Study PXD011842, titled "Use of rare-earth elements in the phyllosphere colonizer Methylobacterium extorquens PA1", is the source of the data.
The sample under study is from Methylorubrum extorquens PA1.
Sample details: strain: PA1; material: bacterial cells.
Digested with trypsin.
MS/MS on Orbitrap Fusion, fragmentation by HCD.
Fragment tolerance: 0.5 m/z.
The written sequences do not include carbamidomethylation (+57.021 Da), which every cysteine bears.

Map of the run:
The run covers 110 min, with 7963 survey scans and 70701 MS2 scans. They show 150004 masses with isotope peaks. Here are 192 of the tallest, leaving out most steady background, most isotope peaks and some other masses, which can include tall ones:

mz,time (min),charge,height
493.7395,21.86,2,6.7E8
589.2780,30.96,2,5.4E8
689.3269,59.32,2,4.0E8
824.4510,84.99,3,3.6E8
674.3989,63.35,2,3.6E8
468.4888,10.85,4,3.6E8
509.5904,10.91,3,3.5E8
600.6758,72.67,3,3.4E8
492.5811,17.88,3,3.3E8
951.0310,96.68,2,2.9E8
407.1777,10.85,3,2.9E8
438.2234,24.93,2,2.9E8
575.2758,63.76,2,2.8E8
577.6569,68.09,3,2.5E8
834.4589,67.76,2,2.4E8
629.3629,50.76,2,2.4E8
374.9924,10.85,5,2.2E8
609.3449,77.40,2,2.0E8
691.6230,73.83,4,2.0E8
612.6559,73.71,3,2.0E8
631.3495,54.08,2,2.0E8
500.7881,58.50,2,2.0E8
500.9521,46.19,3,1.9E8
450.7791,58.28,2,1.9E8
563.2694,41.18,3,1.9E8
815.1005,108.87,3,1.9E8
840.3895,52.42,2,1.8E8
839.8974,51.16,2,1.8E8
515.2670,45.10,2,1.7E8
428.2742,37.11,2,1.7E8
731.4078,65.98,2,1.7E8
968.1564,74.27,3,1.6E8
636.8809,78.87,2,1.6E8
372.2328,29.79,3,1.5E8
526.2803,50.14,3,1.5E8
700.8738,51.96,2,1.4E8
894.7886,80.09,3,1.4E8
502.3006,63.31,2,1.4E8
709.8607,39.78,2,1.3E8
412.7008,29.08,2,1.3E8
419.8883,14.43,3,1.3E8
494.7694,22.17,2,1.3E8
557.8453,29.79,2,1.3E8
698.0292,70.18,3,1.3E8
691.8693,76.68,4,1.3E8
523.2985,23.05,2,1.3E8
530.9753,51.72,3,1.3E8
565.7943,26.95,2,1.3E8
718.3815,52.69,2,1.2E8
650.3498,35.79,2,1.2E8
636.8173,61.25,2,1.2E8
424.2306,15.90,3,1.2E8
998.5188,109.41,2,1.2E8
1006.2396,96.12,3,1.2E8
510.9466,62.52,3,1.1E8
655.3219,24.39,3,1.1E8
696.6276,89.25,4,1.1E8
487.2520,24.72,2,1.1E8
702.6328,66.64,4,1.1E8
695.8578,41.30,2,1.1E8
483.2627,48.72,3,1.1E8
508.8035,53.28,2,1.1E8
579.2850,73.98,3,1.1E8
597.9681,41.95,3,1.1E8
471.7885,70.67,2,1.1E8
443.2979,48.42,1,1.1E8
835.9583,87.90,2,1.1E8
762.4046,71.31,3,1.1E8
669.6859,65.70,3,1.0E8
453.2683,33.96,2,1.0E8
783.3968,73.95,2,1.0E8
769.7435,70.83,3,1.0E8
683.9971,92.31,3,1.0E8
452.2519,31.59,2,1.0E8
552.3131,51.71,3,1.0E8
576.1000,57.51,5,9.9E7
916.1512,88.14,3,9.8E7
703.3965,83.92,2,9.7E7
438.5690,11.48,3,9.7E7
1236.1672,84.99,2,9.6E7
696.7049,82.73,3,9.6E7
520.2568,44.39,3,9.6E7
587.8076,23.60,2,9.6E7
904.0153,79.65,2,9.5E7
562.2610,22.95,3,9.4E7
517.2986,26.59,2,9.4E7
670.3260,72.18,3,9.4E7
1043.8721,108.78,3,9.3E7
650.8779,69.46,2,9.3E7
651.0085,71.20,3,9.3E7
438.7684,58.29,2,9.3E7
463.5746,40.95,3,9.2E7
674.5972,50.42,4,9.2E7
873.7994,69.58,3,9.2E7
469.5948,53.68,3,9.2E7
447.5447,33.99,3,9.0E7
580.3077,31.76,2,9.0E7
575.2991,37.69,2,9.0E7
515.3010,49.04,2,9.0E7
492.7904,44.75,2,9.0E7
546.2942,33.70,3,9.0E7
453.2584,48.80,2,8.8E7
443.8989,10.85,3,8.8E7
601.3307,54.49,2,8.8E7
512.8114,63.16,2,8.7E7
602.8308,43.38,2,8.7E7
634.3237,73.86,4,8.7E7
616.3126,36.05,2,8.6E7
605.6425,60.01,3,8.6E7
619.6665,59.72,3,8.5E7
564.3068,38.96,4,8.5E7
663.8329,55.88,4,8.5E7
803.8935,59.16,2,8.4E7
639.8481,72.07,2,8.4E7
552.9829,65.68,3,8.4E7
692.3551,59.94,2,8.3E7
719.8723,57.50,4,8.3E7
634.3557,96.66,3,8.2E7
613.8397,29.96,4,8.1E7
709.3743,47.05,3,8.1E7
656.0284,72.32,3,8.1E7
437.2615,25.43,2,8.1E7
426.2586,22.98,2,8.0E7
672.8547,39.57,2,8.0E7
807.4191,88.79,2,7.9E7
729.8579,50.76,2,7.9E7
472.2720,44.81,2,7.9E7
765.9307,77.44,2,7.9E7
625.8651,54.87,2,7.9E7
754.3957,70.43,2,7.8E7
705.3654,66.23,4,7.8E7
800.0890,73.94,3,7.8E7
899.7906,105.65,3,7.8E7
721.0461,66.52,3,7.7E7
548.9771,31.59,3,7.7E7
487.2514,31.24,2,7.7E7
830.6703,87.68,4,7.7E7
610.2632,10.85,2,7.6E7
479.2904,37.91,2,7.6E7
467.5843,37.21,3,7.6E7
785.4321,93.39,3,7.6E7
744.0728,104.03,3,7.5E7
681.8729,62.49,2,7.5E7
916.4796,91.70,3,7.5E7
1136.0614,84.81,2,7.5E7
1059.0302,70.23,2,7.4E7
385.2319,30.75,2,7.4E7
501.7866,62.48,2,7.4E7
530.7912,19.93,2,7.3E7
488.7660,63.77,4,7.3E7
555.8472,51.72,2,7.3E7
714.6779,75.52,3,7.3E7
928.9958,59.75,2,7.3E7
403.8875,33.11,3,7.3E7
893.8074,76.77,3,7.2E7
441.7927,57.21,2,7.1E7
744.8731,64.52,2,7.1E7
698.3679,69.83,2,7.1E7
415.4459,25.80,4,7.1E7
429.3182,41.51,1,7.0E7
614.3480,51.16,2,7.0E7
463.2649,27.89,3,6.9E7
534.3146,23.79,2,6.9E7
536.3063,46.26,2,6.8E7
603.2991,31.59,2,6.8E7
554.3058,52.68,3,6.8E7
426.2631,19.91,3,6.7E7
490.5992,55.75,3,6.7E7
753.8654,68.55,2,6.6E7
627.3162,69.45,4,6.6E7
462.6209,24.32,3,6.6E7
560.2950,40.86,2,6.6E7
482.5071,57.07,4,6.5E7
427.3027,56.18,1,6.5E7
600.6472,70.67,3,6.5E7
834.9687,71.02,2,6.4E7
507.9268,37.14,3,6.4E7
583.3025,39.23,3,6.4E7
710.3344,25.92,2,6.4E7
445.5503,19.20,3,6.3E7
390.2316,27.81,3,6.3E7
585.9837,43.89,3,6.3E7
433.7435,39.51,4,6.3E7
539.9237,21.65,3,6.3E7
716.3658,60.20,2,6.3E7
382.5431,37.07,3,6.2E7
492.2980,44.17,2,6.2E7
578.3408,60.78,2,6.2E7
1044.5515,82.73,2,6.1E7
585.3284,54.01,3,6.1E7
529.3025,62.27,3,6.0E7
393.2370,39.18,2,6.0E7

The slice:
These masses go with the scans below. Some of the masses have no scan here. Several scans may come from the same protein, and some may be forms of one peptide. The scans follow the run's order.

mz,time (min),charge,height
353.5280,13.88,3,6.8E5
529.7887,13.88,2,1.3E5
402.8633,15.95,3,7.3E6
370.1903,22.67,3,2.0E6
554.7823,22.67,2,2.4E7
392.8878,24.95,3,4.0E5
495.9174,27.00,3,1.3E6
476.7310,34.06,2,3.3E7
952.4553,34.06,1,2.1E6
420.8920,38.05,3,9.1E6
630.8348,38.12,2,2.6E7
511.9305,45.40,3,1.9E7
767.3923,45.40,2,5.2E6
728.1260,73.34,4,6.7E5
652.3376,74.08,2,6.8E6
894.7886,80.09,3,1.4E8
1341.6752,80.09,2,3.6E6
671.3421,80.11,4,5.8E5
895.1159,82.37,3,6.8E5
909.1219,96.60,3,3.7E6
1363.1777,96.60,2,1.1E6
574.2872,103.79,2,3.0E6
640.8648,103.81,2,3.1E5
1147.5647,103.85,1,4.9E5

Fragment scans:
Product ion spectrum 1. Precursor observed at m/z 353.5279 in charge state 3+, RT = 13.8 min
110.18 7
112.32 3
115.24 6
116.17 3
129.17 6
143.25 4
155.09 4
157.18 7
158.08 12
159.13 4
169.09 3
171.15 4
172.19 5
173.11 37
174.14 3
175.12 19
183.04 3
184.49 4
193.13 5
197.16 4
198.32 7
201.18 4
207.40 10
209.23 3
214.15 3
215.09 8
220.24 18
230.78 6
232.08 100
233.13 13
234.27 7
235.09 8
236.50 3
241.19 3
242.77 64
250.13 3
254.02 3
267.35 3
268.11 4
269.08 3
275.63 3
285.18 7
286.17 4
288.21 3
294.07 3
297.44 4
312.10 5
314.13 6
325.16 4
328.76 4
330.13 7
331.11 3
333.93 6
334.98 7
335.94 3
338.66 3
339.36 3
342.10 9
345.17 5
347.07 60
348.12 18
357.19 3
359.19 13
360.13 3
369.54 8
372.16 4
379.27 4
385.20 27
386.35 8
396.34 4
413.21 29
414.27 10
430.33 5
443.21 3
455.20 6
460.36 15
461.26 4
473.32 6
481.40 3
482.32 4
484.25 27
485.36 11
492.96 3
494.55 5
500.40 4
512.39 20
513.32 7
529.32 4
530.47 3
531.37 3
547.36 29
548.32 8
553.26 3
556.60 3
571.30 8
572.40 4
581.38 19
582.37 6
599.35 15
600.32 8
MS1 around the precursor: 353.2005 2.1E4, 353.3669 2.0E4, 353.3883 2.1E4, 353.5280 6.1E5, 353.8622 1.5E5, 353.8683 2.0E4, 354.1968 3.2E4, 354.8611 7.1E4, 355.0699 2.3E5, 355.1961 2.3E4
Explained peaks: 175.12 y(1); 232.08 y(2); 347.07 y(3); 460.36 y(4); 547.36 y(5); 359.19 y(7)(2+); 285.18 b(3); 342.10 b(4); 413.21 b(5); 207.40 b(5)(2+); 512.39 b(6); 599.35 b(7); 158.08 y(1)-NH3; 215.09 y(2)-NH3; 461.26 y(4) isotope; 513.32 b(6) isotope; 548.32 y(5) isotope; 600.32 b(7) isotope
Call: AGRGAVSLDGR, probability 0.99

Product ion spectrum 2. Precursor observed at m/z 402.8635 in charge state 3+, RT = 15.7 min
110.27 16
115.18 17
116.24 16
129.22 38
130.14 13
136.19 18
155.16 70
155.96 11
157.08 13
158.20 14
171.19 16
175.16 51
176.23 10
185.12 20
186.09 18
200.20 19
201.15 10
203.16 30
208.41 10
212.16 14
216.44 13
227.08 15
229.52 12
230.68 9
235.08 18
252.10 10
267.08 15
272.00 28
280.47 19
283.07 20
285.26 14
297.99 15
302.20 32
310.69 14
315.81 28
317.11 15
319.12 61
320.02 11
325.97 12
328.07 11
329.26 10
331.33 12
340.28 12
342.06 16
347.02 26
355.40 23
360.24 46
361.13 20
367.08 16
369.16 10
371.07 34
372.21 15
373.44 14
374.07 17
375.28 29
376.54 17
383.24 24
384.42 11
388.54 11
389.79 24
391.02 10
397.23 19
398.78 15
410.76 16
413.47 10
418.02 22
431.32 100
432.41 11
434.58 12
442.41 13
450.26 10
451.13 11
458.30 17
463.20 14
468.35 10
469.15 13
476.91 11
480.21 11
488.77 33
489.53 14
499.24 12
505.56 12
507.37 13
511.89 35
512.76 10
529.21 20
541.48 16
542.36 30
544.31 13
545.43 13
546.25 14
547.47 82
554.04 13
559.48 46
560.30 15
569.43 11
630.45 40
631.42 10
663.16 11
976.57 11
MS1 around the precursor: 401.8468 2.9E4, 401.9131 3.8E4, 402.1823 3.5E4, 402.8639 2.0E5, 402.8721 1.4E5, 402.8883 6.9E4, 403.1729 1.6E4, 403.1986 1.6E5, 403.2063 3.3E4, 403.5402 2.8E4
Explained peaks: 175.16 y(1); 976.57 y(9); 360.24 b(3); 302.20 b(6)(2+); 203.16 a(2)
Call: ETEVGSSVWGR, probability 0.45

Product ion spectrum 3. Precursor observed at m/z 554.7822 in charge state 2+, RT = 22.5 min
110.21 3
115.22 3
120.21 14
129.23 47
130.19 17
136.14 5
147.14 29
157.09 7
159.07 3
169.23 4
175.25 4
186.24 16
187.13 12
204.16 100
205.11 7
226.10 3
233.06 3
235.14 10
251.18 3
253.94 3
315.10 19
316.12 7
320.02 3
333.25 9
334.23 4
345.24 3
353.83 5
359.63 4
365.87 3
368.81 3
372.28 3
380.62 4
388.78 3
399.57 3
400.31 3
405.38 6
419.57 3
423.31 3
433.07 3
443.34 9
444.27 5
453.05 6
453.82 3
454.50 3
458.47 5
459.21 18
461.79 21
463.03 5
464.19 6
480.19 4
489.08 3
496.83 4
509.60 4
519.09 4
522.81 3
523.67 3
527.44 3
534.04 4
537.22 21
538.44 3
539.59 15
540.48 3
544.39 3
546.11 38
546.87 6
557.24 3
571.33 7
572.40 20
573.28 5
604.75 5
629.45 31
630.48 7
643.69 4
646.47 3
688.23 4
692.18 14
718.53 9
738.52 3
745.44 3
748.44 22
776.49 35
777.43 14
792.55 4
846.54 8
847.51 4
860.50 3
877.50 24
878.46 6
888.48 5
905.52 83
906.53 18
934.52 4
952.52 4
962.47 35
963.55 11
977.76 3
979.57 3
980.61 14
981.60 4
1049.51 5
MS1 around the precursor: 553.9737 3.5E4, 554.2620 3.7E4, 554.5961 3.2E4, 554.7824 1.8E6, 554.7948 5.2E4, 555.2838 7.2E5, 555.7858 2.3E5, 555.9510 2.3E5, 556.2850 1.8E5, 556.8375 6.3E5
Explained peaks: 147.14 y(1); 204.16 y(2); 333.25 y(3); 480.19 y(4); 537.22 y(5); 792.55 y(8); 952.52 y(9); 459.21 b(4); 572.40 b(5); 629.45 b(6); 776.49 b(7); 905.52 b(8); 962.47 b(9); 186.24 y(2)-H2O; 888.48 b(8)-NH3; 129.23 a(1); 748.44 a(7); 877.50 a(8); 315.10 y(3)-H2O or b(6)(2+); 546.11 parent-H2O(2+); 120.21 imm F; 573.28 b(5) isotope; 630.48 b(6) isotope; 777.43 b(7) isotope; 906.53 b(8) isotope; 963.55 b(9) isotope
Call: RCAALGFEGK, probability 0.99

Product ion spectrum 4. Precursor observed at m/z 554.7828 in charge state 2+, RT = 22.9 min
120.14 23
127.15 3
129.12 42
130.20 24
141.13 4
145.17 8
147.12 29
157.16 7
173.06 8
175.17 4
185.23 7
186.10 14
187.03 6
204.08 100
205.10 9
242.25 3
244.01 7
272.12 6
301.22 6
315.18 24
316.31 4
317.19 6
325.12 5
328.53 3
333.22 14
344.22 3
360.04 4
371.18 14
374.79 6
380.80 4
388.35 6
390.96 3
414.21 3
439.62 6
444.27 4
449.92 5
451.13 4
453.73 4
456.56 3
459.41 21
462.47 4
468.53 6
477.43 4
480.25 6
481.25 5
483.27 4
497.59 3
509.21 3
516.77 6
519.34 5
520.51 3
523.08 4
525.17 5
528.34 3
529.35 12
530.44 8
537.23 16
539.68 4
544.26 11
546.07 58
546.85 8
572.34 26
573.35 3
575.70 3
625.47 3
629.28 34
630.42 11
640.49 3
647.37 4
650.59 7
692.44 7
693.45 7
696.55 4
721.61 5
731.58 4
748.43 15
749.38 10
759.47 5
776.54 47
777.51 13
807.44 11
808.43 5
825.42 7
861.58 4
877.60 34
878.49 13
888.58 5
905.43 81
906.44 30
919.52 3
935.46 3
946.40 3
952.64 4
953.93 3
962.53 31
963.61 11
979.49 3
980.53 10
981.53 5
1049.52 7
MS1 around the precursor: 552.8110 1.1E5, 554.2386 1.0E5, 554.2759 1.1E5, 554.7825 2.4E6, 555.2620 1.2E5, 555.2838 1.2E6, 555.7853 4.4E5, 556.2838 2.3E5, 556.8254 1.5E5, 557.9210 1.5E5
The same precursor as scan 3 and at about the same time. The peaks in common include that scan's b(7), b(8), b(9), y(1), y(2), y(3), y(4) and y(5).
Explained peaks: 147.12 y(1); 204.08 y(2); 333.22 y(3); 480.25 y(4); 537.23 y(5); 317.19 b(2); 459.41 b(4); 572.34 b(5); 629.28 b(6); 776.54 b(7); 905.43 b(8); 962.53 b(9); 186.10 y(2)-H2O; 519.34 y(5)-H2O; 935.46 y(9)-NH3; 371.18 b(3)-NH3; 759.47 b(7)-NH3; 129.12 a(1); 748.43 a(7); 315.18 y(3)-H2O or b(6)(2+); 546.07 parent-H2O(2+); 120.14 imm F; 573.35 b(5) isotope; 630.42 b(6) isotope; 777.51 b(7) isotope; 906.44 b(8) isotope; 963.61 b(9) isotope
Call: RCAALGFEGK, probability 0.99

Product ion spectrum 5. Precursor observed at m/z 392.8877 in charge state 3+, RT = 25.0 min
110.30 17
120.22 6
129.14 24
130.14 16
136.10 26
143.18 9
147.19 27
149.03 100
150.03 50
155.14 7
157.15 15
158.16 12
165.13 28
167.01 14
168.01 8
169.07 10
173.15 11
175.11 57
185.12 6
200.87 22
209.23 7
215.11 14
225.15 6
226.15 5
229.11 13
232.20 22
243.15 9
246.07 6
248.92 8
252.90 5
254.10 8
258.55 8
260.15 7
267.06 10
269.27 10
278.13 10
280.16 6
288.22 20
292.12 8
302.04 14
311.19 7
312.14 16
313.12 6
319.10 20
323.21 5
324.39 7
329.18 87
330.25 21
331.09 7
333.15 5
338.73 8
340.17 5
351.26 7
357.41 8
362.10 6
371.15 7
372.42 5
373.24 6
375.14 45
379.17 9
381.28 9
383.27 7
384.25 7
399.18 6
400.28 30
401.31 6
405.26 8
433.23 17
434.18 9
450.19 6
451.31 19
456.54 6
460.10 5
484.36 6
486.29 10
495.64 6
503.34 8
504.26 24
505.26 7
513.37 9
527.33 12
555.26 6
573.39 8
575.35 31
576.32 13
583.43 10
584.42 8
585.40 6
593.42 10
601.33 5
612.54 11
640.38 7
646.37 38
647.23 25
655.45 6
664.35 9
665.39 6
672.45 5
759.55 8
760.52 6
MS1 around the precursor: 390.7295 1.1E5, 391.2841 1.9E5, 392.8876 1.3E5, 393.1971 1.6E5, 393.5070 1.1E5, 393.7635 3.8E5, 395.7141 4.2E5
Explained peaks: 175.11 y(1); 232.20 y(2); 329.18 y(3); 400.28 y(4); 513.37 y(5); 655.45 y(7); 243.15 b(2); 451.31 b(4); 593.42 b(6); 664.35 b(7); 157.15 y(1)-H2O; 311.19 y(3)-H2O; 383.27 y(4)-NH3; 225.15 b(2)-H2O; 433.23 b(4)-H2O; 504.26 b(5)-H2O; 575.35 b(6)-H2O; 646.37 b(7)-H2O; 215.11 y(2)-NH3 or a(2); 401.31 y(4) isotope; 505.26 b(5)-H2O isotope; 576.32 b(6)-H2O isotope
Call: EIAHAAALAPGR, probability 0.99

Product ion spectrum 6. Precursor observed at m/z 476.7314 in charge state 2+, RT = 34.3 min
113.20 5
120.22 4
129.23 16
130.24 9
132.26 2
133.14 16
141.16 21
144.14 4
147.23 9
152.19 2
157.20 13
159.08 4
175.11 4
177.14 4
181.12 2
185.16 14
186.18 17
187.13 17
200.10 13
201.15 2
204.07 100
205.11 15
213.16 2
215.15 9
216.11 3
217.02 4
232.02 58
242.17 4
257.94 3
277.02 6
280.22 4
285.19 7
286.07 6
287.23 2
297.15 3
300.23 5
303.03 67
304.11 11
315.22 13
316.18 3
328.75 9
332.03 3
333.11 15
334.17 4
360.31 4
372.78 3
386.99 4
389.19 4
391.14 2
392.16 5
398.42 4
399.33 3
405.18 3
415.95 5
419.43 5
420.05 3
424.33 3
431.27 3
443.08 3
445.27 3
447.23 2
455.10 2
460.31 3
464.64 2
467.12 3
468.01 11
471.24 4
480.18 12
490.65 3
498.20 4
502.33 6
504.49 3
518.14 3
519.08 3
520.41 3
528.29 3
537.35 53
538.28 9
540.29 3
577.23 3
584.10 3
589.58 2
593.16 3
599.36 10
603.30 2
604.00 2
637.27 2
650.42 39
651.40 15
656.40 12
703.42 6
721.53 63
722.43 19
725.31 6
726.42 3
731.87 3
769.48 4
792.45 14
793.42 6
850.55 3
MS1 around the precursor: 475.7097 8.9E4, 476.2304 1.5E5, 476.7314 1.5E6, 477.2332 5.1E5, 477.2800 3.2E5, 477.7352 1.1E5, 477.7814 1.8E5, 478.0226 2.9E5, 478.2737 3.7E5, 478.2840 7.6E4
Against scan 3, the neutral mass is about 156.10 Da lighter. The peaks in common include that scan's y(3), y(4), y(5) and y(8). Shifted by that mass: that scan's b(4) to 303.03 (b(3) here).
Explained peaks: 333.11 y(3); 480.18 y(4); 537.35 y(5); 650.42 y(6); 721.53 y(7); 792.45 y(8); 232.02 b(2); 303.03 b(3); 315.22 y(3)-H2O; 133.14 a(1); 204.07 y(2) or a(2); 468.01 parent-H2O(2+); 538.28 y(5) isotope; 651.40 y(6) isotope; 722.43 y(7) isotope; 793.42 y(8) isotope
Call: CAALGFEGK, probability 0.99

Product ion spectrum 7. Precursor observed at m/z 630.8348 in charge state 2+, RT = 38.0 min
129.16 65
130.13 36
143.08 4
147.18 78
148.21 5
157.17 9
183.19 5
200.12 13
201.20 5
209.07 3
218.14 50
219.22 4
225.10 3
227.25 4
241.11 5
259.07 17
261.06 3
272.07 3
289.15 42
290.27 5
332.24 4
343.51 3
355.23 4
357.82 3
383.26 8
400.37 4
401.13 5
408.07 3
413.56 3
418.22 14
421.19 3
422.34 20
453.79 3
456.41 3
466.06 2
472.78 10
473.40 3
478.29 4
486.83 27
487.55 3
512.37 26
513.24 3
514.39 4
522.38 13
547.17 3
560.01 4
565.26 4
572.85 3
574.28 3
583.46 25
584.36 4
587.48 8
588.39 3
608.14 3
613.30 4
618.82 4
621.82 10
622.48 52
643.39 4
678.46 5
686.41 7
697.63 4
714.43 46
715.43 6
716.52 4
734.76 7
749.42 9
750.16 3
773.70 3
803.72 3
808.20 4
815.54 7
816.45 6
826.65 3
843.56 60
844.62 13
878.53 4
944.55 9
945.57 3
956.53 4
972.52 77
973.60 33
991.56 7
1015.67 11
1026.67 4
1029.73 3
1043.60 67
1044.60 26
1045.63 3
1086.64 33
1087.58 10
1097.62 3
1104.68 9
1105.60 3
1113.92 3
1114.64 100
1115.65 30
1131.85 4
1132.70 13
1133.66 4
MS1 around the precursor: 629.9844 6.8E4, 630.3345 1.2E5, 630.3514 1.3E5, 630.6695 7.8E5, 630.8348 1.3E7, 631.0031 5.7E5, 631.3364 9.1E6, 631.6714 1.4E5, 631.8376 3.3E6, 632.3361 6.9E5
Explained peaks: 147.18 y(1); 218.14 y(2); 289.15 y(3); 418.22 y(4); 749.42 y(7); 878.53 y(8); 991.56 y(9); 1104.68 y(10); 383.26 b(3); 512.37 b(4); 583.46 b(5); 714.43 b(6); 843.56 b(7); 422.34 b(7)(2+); 972.52 b(8); 486.83 b(8)(2+); 1043.60 b(9); 522.38 b(9)(2+); 1114.64 b(10); 200.12 y(2)-H2O; 1097.62 b(10)-NH3; 129.16 a(1); 355.23 a(3); 686.41 a(6); 944.55 a(8); 621.82 parent-H2O(2+); 513.24 b(4) isotope; 584.36 b(5) isotope; 715.43 b(6) isotope; 844.62 b(7) isotope; 973.60 b(8) isotope; 1044.60 b(9) isotope; 1105.60 y(10) isotope; 1115.65 b(10) isotope
Call: RILEAMEEAAK, probability 0.99

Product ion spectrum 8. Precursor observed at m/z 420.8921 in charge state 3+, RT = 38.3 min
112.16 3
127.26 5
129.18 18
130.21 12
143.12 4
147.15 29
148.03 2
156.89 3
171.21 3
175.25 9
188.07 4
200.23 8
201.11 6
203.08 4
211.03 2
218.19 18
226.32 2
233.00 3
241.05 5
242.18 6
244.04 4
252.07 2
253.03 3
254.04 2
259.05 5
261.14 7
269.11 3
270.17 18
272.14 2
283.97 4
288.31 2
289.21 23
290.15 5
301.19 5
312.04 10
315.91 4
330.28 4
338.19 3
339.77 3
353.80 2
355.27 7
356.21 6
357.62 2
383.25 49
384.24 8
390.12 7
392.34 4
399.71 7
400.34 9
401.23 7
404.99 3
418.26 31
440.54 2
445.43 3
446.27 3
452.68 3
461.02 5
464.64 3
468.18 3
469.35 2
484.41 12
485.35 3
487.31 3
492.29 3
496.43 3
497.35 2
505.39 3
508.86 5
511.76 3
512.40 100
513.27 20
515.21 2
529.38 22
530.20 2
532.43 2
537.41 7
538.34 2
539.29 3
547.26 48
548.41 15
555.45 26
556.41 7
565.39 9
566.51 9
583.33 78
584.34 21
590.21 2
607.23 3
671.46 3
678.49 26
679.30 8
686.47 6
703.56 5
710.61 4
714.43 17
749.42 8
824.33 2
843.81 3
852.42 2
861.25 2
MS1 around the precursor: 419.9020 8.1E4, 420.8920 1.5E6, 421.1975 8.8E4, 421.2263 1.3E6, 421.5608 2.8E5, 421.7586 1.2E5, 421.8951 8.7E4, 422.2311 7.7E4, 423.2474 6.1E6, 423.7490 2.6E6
The same neutral mass as scan 7, at another charge and at about the same time. Shared peaks include that scan's b(4), b(5), b(6), y(1), y(2), y(3), y(4) and y(7).
Explained peaks: 147.15 y(1); 218.19 y(2); 289.21 y(3); 418.26 y(4); 547.26 y(5); 749.42 y(7); 270.17 b(2); 383.25 b(3); 512.40 b(4); 583.33 b(5); 714.43 b(6); 565.39 b(5)-H2O; 129.18 a(1); 242.18 a(2); 355.27 a(3); 384.24 b(3) isotope; 513.27 b(4) isotope; 548.41 y(5) isotope; 584.34 b(5) isotope
Call: RILEAMEEAAK, probability 0.99

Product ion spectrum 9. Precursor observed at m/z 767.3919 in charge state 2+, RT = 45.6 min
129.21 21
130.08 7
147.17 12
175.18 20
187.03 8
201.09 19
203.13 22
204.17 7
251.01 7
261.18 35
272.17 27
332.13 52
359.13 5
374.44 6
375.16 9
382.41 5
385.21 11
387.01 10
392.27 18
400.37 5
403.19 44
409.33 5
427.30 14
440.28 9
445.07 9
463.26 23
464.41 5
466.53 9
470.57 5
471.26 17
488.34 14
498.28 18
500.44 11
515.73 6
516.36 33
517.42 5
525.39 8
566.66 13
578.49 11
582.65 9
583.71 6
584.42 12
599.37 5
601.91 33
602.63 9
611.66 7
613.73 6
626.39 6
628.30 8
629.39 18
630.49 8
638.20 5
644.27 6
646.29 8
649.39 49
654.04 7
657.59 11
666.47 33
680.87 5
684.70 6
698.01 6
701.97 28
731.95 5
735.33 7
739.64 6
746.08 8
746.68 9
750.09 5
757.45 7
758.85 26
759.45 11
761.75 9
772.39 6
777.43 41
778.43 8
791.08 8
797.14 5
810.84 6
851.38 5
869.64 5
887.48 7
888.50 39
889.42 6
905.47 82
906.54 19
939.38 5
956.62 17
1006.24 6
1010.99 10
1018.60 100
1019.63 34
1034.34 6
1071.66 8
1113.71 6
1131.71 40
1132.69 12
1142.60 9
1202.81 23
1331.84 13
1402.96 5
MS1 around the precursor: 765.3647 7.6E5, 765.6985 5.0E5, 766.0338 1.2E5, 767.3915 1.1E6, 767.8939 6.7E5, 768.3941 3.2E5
Explained peaks: 147.17 y(1); 204.17 y(2); 261.18 y(3); 392.27 y(4); 463.26 y(5); 578.49 y(6); 649.39 y(7); 777.43 y(8); 905.47 y(9); 1018.60 y(10); 1131.71 y(11); 566.66 y(11)(2+); 1202.81 y(12); 601.91 y(12)(2+); 1331.84 y(13); 666.47 y(13)(2+); 701.97 y(14)(2+); 203.13 b(2); 332.13 b(3); 403.19 b(4); 516.36 b(5); 629.39 b(6); 757.45 b(7); 956.62 b(9); 1071.66 b(10); 1142.60 b(11); 129.21 y(1)-H2O; 887.48 y(9)-H2O; 888.50 y(9)-NH3; 1113.71 y(11)-H2O; 385.21 b(4)-H2O; 498.28 b(5)-H2O; 175.18 a(2); 488.34 a(5); 375.16 a(4) or y(4)-NH3; 464.41 y(5) isotope; 517.42 b(5) isotope; 630.49 b(6) isotope; 778.43 y(8) isotope; 889.42 y(9)-NH3 isotope; 906.54 y(9) isotope; 1019.63 y(10) isotope; 1132.69 y(11) isotope
Call: MAEALIQKADAMGGK, probability 0.99

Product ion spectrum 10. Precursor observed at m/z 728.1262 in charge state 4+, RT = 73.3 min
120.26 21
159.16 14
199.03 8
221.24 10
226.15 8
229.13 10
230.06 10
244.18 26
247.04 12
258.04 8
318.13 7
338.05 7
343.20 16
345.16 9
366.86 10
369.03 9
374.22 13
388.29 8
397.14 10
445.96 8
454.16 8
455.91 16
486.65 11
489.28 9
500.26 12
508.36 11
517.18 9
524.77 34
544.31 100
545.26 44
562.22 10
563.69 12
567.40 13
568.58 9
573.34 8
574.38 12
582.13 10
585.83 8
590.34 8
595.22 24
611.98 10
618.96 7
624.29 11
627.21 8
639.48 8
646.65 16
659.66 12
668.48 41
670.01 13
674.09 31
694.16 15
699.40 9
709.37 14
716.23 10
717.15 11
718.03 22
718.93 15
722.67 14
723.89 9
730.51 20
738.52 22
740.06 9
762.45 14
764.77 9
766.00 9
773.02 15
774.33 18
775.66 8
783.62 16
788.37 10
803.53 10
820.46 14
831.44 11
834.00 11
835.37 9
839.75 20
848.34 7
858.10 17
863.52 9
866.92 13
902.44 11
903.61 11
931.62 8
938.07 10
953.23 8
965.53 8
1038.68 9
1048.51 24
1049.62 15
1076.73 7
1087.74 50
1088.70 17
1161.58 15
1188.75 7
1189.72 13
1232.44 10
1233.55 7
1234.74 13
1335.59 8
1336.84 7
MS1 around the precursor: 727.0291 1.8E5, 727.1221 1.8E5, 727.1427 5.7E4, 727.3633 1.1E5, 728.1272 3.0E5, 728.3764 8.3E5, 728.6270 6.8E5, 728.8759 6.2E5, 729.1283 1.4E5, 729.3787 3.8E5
Explained peaks: 374.22 y(3); 574.38 y(5); 774.33 y(7); 903.61 y(8); 1087.74 y(10); 544.31 y(10)(2+); 1188.75 y(11); 1335.59 y(12); 668.48 y(12)(2+); 718.03 y(13)(2+); 839.75 y(15)(2+); 931.62 y(17)(2+); 258.04 b(2); 508.36 b(4); 820.46 b(7); 1048.51 b(9); 524.77 b(9)(2+); 1161.58 b(10); 1232.44 b(11); 674.09 b(12)(2+); 738.52 b(13)(2+); 230.06 a(2); 343.20 a(3); 120.26 imm F; 159.16 imm W; 1049.62 b(9) isotope; 1088.70 y(10) isotope; 1233.55 b(11) isotope
Call: WAIHPSQIDLANEVFTPSEAEVTKAR, probability 0.99

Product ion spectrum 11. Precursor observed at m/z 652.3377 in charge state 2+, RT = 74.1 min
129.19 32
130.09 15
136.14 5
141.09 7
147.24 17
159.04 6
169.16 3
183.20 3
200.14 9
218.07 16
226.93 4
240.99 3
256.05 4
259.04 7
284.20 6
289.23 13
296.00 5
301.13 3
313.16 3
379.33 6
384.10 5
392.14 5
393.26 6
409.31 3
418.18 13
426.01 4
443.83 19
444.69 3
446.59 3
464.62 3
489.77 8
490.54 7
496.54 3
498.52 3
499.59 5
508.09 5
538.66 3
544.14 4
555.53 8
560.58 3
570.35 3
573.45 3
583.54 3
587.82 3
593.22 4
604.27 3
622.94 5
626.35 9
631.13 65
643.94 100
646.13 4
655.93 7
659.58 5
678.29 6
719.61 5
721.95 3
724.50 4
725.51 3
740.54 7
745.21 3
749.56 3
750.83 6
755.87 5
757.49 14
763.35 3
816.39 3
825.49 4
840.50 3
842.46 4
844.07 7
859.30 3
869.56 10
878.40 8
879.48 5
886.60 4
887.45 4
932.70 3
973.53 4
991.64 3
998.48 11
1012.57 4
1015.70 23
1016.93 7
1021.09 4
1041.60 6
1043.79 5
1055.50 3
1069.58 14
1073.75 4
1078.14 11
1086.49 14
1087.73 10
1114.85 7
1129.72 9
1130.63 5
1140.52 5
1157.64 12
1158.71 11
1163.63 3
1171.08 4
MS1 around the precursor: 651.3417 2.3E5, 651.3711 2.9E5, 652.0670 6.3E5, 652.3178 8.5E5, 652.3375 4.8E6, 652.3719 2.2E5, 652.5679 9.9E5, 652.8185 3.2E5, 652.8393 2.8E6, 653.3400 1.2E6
Against scan 7, the neutral mass is about 43.01 Da heavier. Recurring here: that scan's y(1), y(2), y(3), y(4), y(8) and y(9). Moved by the same mass, divided by the ion's charge: scan 7's b(4) to 555.53, b(5) to 626.35, b(6) to 757.49, b(7) to 886.60, b(7)(2+) to 443.83.
Explained peaks: 147.24 y(1); 218.07 y(2); 289.23 y(3); 418.18 y(4); 678.29 y(6); 878.40 y(8); 991.64 y(9); 200.14 b(1); 313.16 b(2); 555.53 b(4); 626.35 b(5); 757.49 b(6); 886.60 b(7); 443.83 b(7)(2+); 1015.70 b(8); 1086.49 b(9); 1157.64 b(10); 129.19 y(1)-H2O; 973.53 y(9)-H2O; 409.31 b(3)-NH3; 869.56 b(7)-NH3; 998.48 b(8)-NH3; 1069.58 b(9)-NH3; 1140.52 b(10)-NH3; 879.48 y(8) isotope; 1158.71 b(10) isotope
Call: (carb)-RILEAMEEAAK, probability 0.85

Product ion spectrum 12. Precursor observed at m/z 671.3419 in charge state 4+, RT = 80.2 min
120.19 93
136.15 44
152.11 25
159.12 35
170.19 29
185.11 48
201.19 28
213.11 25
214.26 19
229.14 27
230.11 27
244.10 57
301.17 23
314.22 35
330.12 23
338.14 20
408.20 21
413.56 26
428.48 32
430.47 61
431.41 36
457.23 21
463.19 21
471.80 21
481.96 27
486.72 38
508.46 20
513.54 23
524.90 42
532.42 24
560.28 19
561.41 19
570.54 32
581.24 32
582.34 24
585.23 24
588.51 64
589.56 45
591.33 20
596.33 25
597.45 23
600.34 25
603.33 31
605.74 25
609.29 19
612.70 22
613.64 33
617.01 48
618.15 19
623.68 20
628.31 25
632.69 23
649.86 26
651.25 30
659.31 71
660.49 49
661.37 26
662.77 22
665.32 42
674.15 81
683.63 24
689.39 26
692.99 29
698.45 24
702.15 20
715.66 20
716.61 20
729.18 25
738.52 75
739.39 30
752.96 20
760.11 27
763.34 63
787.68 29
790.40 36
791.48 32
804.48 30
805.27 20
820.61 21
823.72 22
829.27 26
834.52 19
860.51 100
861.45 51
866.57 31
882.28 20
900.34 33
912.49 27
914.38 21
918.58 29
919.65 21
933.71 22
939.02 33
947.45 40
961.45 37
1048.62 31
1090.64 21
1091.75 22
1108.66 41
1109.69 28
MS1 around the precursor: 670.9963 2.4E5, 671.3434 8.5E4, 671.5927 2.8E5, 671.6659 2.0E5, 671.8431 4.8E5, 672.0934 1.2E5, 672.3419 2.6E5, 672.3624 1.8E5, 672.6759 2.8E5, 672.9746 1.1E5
Relative to scan 10, this peptide measures about 227.14 Da lighter. Shared peaks include that scan's b(4), b(7), b(9), b(9)(2+), b(12)(2+) and b(13)(2+). Shifted by that mass: that scan's y(10) to 860.51 (y(8) here), y(11) to 961.45 (y(9) here), y(12) to 1108.66 (y(10) here).
Explained peaks: 763.34 y(7); 860.51 y(8); 961.45 y(9); 1108.66 y(10); 508.46 b(4); 820.61 b(7); 1048.62 b(9); 524.90 b(9)(2+); 581.24 b(10)(2+); 617.01 b(11)(2+); 674.15 b(12)(2+); 738.52 b(13)(2+); 120.19 imm F; 159.12 imm W; 1109.69 y(10) isotope
Call: WAIHPSQIDLANEVFTPSEAEVTK, probability 0.99

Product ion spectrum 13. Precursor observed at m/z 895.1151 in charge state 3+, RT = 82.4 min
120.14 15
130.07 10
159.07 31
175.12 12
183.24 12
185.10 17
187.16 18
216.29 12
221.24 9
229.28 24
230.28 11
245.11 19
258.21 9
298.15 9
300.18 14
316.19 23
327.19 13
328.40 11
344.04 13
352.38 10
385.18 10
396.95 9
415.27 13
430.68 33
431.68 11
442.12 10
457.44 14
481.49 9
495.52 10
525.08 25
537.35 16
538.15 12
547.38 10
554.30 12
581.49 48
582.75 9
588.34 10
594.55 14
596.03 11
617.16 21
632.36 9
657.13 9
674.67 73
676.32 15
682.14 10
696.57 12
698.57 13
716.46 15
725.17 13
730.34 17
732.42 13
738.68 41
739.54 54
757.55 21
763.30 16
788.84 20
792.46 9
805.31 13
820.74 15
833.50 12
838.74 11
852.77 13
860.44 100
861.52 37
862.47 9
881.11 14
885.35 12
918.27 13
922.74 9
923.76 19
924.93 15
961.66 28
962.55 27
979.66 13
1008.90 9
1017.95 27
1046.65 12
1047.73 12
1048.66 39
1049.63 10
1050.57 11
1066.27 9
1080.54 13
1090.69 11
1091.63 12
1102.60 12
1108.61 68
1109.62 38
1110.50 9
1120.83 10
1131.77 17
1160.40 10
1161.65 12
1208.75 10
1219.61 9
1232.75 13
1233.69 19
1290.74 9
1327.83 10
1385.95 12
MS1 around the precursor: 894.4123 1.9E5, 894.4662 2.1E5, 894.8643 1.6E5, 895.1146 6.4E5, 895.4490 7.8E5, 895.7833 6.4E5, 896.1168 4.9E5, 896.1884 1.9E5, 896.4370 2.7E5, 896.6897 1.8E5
Relative to scan 12, this peptide measures about 0.98 Da heavier. The peaks in common include that scan's b(9)(2+), b(10)(2+), b(11)(2+), b(13)(2+), y(7), y(8), y(9) and y(10).
Explained peaks: 547.38 y(5); 676.32 y(6); 763.30 y(7); 860.44 y(8); 430.68 y(8)(2+); 961.66 y(9); 481.49 y(9)(2+); 1108.61 y(10); 258.21 b(2); 1048.66 b(9); 525.08 b(9)(2+); 1161.65 b(10); 581.49 b(10)(2+); 1232.75 b(11); 617.16 b(11)(2+); 674.67 b(12)(2+); 738.68 b(13)(2+); 1091.63 y(10)-NH3; 120.14 imm F; 159.07 imm W; 861.52 y(8) isotope; 1049.63 b(9) isotope; 1109.62 y(10) isotope
Call: WAIHPSQIDLAN(deam)EVFTPSEAEVTK, probability 0.80

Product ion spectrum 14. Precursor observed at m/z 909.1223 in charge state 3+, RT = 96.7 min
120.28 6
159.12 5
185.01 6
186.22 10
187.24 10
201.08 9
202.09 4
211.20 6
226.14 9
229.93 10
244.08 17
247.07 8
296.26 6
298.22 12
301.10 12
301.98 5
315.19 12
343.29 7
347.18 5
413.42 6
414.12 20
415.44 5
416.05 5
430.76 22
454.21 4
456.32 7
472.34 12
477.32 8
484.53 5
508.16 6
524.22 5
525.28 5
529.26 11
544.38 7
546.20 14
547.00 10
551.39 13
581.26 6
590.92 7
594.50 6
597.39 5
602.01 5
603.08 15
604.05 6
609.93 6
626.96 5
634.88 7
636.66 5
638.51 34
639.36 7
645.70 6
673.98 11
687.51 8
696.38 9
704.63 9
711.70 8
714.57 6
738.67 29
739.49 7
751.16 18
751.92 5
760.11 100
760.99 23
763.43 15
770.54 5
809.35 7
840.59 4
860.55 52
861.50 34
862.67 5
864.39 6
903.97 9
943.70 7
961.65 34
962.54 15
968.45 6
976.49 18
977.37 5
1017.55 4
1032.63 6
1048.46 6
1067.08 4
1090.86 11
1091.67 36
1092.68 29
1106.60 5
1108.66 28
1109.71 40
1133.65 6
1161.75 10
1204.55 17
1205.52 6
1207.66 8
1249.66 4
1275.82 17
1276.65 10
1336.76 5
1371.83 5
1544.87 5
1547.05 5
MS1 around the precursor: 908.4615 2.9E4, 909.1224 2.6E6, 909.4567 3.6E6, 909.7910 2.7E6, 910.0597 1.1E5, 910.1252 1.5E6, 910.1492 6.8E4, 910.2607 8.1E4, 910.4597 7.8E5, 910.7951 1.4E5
Compared with scan 12, this peptide measures about 43.01 Da heavier. The peaks in common include scan 12's y(7), y(8), y(9) and y(10). Shifted by that mass, divided by the ion's charge: that scan's b(4) to 551.39, b(9) to 1091.67, b(10)(2+) to 603.08, b(11)(2+) to 638.51, b(13)(2+) to 760.11.
Explained peaks: 347.18 y(3); 763.43 y(7); 860.55 y(8); 430.76 y(8)(2+); 961.65 y(9); 1108.66 y(10); 1207.66 y(11); 1336.76 y(12); 301.10 b(2); 414.12 b(3); 551.39 b(4); 976.49 b(8); 1091.67 b(9); 603.08 b(10)(2+); 1275.82 b(11); 638.51 b(11)(2+); 760.11 b(13)(2+); 529.26 y(5)-H2O; 1371.83 b(12)-H2O; 751.16 b(13)-H2O(2+); 1204.55 b(10) or y(22)-H2O(2+); 120.28 imm F; 159.12 imm W; 861.50 y(8) isotope; 962.54 y(9) isotope; 977.37 b(8) isotope; 1092.68 b(9) isotope; 1276.65 b(11) isotope
Call: (carb)-WAIHPSQIDLANEVFTPSEAEVTK, probability 0.85

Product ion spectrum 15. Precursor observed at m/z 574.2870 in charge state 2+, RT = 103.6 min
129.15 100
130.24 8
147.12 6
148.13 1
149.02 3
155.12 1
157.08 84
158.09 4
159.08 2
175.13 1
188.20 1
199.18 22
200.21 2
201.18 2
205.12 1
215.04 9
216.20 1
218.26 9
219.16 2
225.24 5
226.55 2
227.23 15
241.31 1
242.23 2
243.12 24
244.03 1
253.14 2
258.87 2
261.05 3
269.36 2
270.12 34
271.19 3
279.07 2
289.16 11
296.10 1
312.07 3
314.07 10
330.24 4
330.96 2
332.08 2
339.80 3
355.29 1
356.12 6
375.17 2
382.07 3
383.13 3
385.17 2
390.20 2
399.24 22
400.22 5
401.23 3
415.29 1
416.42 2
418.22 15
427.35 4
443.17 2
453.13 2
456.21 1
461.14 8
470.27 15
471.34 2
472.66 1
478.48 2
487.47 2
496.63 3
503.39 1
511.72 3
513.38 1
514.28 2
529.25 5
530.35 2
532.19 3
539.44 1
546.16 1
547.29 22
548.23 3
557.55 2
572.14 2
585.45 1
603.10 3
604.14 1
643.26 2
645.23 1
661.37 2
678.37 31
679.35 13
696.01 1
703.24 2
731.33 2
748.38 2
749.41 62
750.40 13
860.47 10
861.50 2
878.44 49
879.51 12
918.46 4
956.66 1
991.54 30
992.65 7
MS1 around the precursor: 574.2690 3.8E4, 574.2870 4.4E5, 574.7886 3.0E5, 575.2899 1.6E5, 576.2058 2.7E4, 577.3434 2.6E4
Against scan 11, this peptide measures about 156.10 Da lighter. Shared peaks include that scan's y(1), y(2), y(3), y(4), y(6), y(8) and y(9). Moved by the same mass: scan 11's b(2) to 157.08 (b(1) here), b(4) to 399.24 (b(3) here), b(5) to 470.27 (b(4) here).
Explained peaks: 147.12 y(1); 218.26 y(2); 289.16 y(3); 418.22 y(4); 547.29 y(5); 678.37 y(6); 339.80 y(6)(2+); 749.41 y(7); 878.44 y(8); 991.54 y(9); 157.08 b(1); 270.12 b(2); 399.24 b(3); 470.27 b(4); 201.18 y(2)-NH3; 529.25 y(5)-H2O; 860.47 y(8)-H2O; 253.14 b(2)-NH3; 129.15 a(1); 471.34 b(4) isotope; 530.35 y(5)-H2O isotope; 548.23 y(5) isotope; 679.35 y(6) isotope; 750.40 y(7) isotope; 861.50 y(8)-H2O isotope; 879.51 y(8) isotope; 992.65 y(9) isotope
Call: (carb)-ILEAMEEAAK, probability 0.90

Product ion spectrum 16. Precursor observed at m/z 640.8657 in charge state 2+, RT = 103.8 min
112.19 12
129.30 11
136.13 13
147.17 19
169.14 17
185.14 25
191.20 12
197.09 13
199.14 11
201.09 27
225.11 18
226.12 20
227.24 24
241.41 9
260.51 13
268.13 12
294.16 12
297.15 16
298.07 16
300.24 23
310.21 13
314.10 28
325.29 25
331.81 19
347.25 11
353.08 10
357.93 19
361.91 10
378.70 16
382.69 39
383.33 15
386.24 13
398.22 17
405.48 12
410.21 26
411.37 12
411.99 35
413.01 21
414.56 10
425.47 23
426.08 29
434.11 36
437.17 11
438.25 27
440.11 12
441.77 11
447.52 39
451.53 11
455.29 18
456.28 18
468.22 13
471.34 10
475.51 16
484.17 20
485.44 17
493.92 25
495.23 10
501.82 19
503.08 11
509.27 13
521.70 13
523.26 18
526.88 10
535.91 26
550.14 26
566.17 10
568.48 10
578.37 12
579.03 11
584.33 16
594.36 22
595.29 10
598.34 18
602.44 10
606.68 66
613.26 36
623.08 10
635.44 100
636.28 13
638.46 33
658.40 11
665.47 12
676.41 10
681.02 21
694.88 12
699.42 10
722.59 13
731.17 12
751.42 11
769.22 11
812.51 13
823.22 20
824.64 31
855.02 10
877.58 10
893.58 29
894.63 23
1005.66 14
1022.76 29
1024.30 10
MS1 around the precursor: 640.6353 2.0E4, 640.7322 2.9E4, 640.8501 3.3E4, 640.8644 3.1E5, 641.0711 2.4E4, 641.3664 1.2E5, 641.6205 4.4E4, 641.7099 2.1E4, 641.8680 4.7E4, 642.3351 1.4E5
Explained peaks: 147.17 y(2); 658.40 y(7); 226.12 b(3); 325.29 b(4); 438.25 b(5); 297.15 a(4); 410.21 a(5)
Call: GAPVLNAVVAELAG, probability 0.90

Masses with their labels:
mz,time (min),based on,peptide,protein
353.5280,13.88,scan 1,AGRGAVSLDGR,mclA
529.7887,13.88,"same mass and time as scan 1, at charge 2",AGRGAVSLDGR,mclA
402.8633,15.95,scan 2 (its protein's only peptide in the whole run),ETEVGSSVWGR (only a guess),"HTH araC/xylS-type domain-containing protein (A0A1S1P7Q3), if the peptide is right (rests on one peptide)"
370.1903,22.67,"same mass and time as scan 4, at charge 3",RCAALGFEGK,mclA
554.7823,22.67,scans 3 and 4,RCAALGFEGK,mclA
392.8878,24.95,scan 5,EIAHAAALAPGR,Heme chaperone HemW (A0A2N9AZ72)
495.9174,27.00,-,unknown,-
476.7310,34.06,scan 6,CAALGFEGK,mclA
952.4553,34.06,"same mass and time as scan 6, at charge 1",CAALGFEGK,mclA
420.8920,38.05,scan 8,RILEAMEEAAK,mclA
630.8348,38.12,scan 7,RILEAMEEAAK,mclA
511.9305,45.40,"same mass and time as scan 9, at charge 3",MAEALIQKADAMGGK,mclA
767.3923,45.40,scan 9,MAEALIQKADAMGGK,mclA
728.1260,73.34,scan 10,WAIHPSQIDLANEVFTPSEAEVTKAR,mclA
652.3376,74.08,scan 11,(carb)-RILEAMEEAAK,mclA
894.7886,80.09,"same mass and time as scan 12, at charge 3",WAIHPSQIDLANEVFTPSEAEVTK,mclA
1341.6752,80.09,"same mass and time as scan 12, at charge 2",WAIHPSQIDLANEVFTPSEAEVTK,mclA
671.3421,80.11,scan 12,WAIHPSQIDLANEVFTPSEAEVTK,mclA
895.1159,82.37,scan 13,WAIHPSQIDLAN(deam)EVFTPSEAEVTK (uncertain),"mclA, if the peptide is right"
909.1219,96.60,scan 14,(carb)-WAIHPSQIDLANEVFTPSEAEVTK,mclA
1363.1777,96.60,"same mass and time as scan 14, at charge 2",(carb)-WAIHPSQIDLANEVFTPSEAEVTK,mclA
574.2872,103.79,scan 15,(carb)-ILEAMEEAAK,mclA
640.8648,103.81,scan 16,GAPVLNAVVAELAG,Heme chaperone HemW (A0A2N9AZ72)
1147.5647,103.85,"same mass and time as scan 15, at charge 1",(carb)-ILEAMEEAAK,mclA

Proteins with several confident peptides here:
- Scans 1, 3, 4, 6, 7, 8, 9, 10, 11, 12, 14 and 15: 8 peptides of CoA ester lyase (mclA, P71503, Methylorubrum extorquens). These scans cover residues 244-301 and 310-324 of its 324 residues. Scan 13 may belong here too.
- Scans 5 and 16: 2 peptides of Heme chaperone HemW (TK0001_6054, A0A2N9AZ72, Methylorubrum extorquens). These scans cover residues 55-66 and 379-392 of its 392 residues.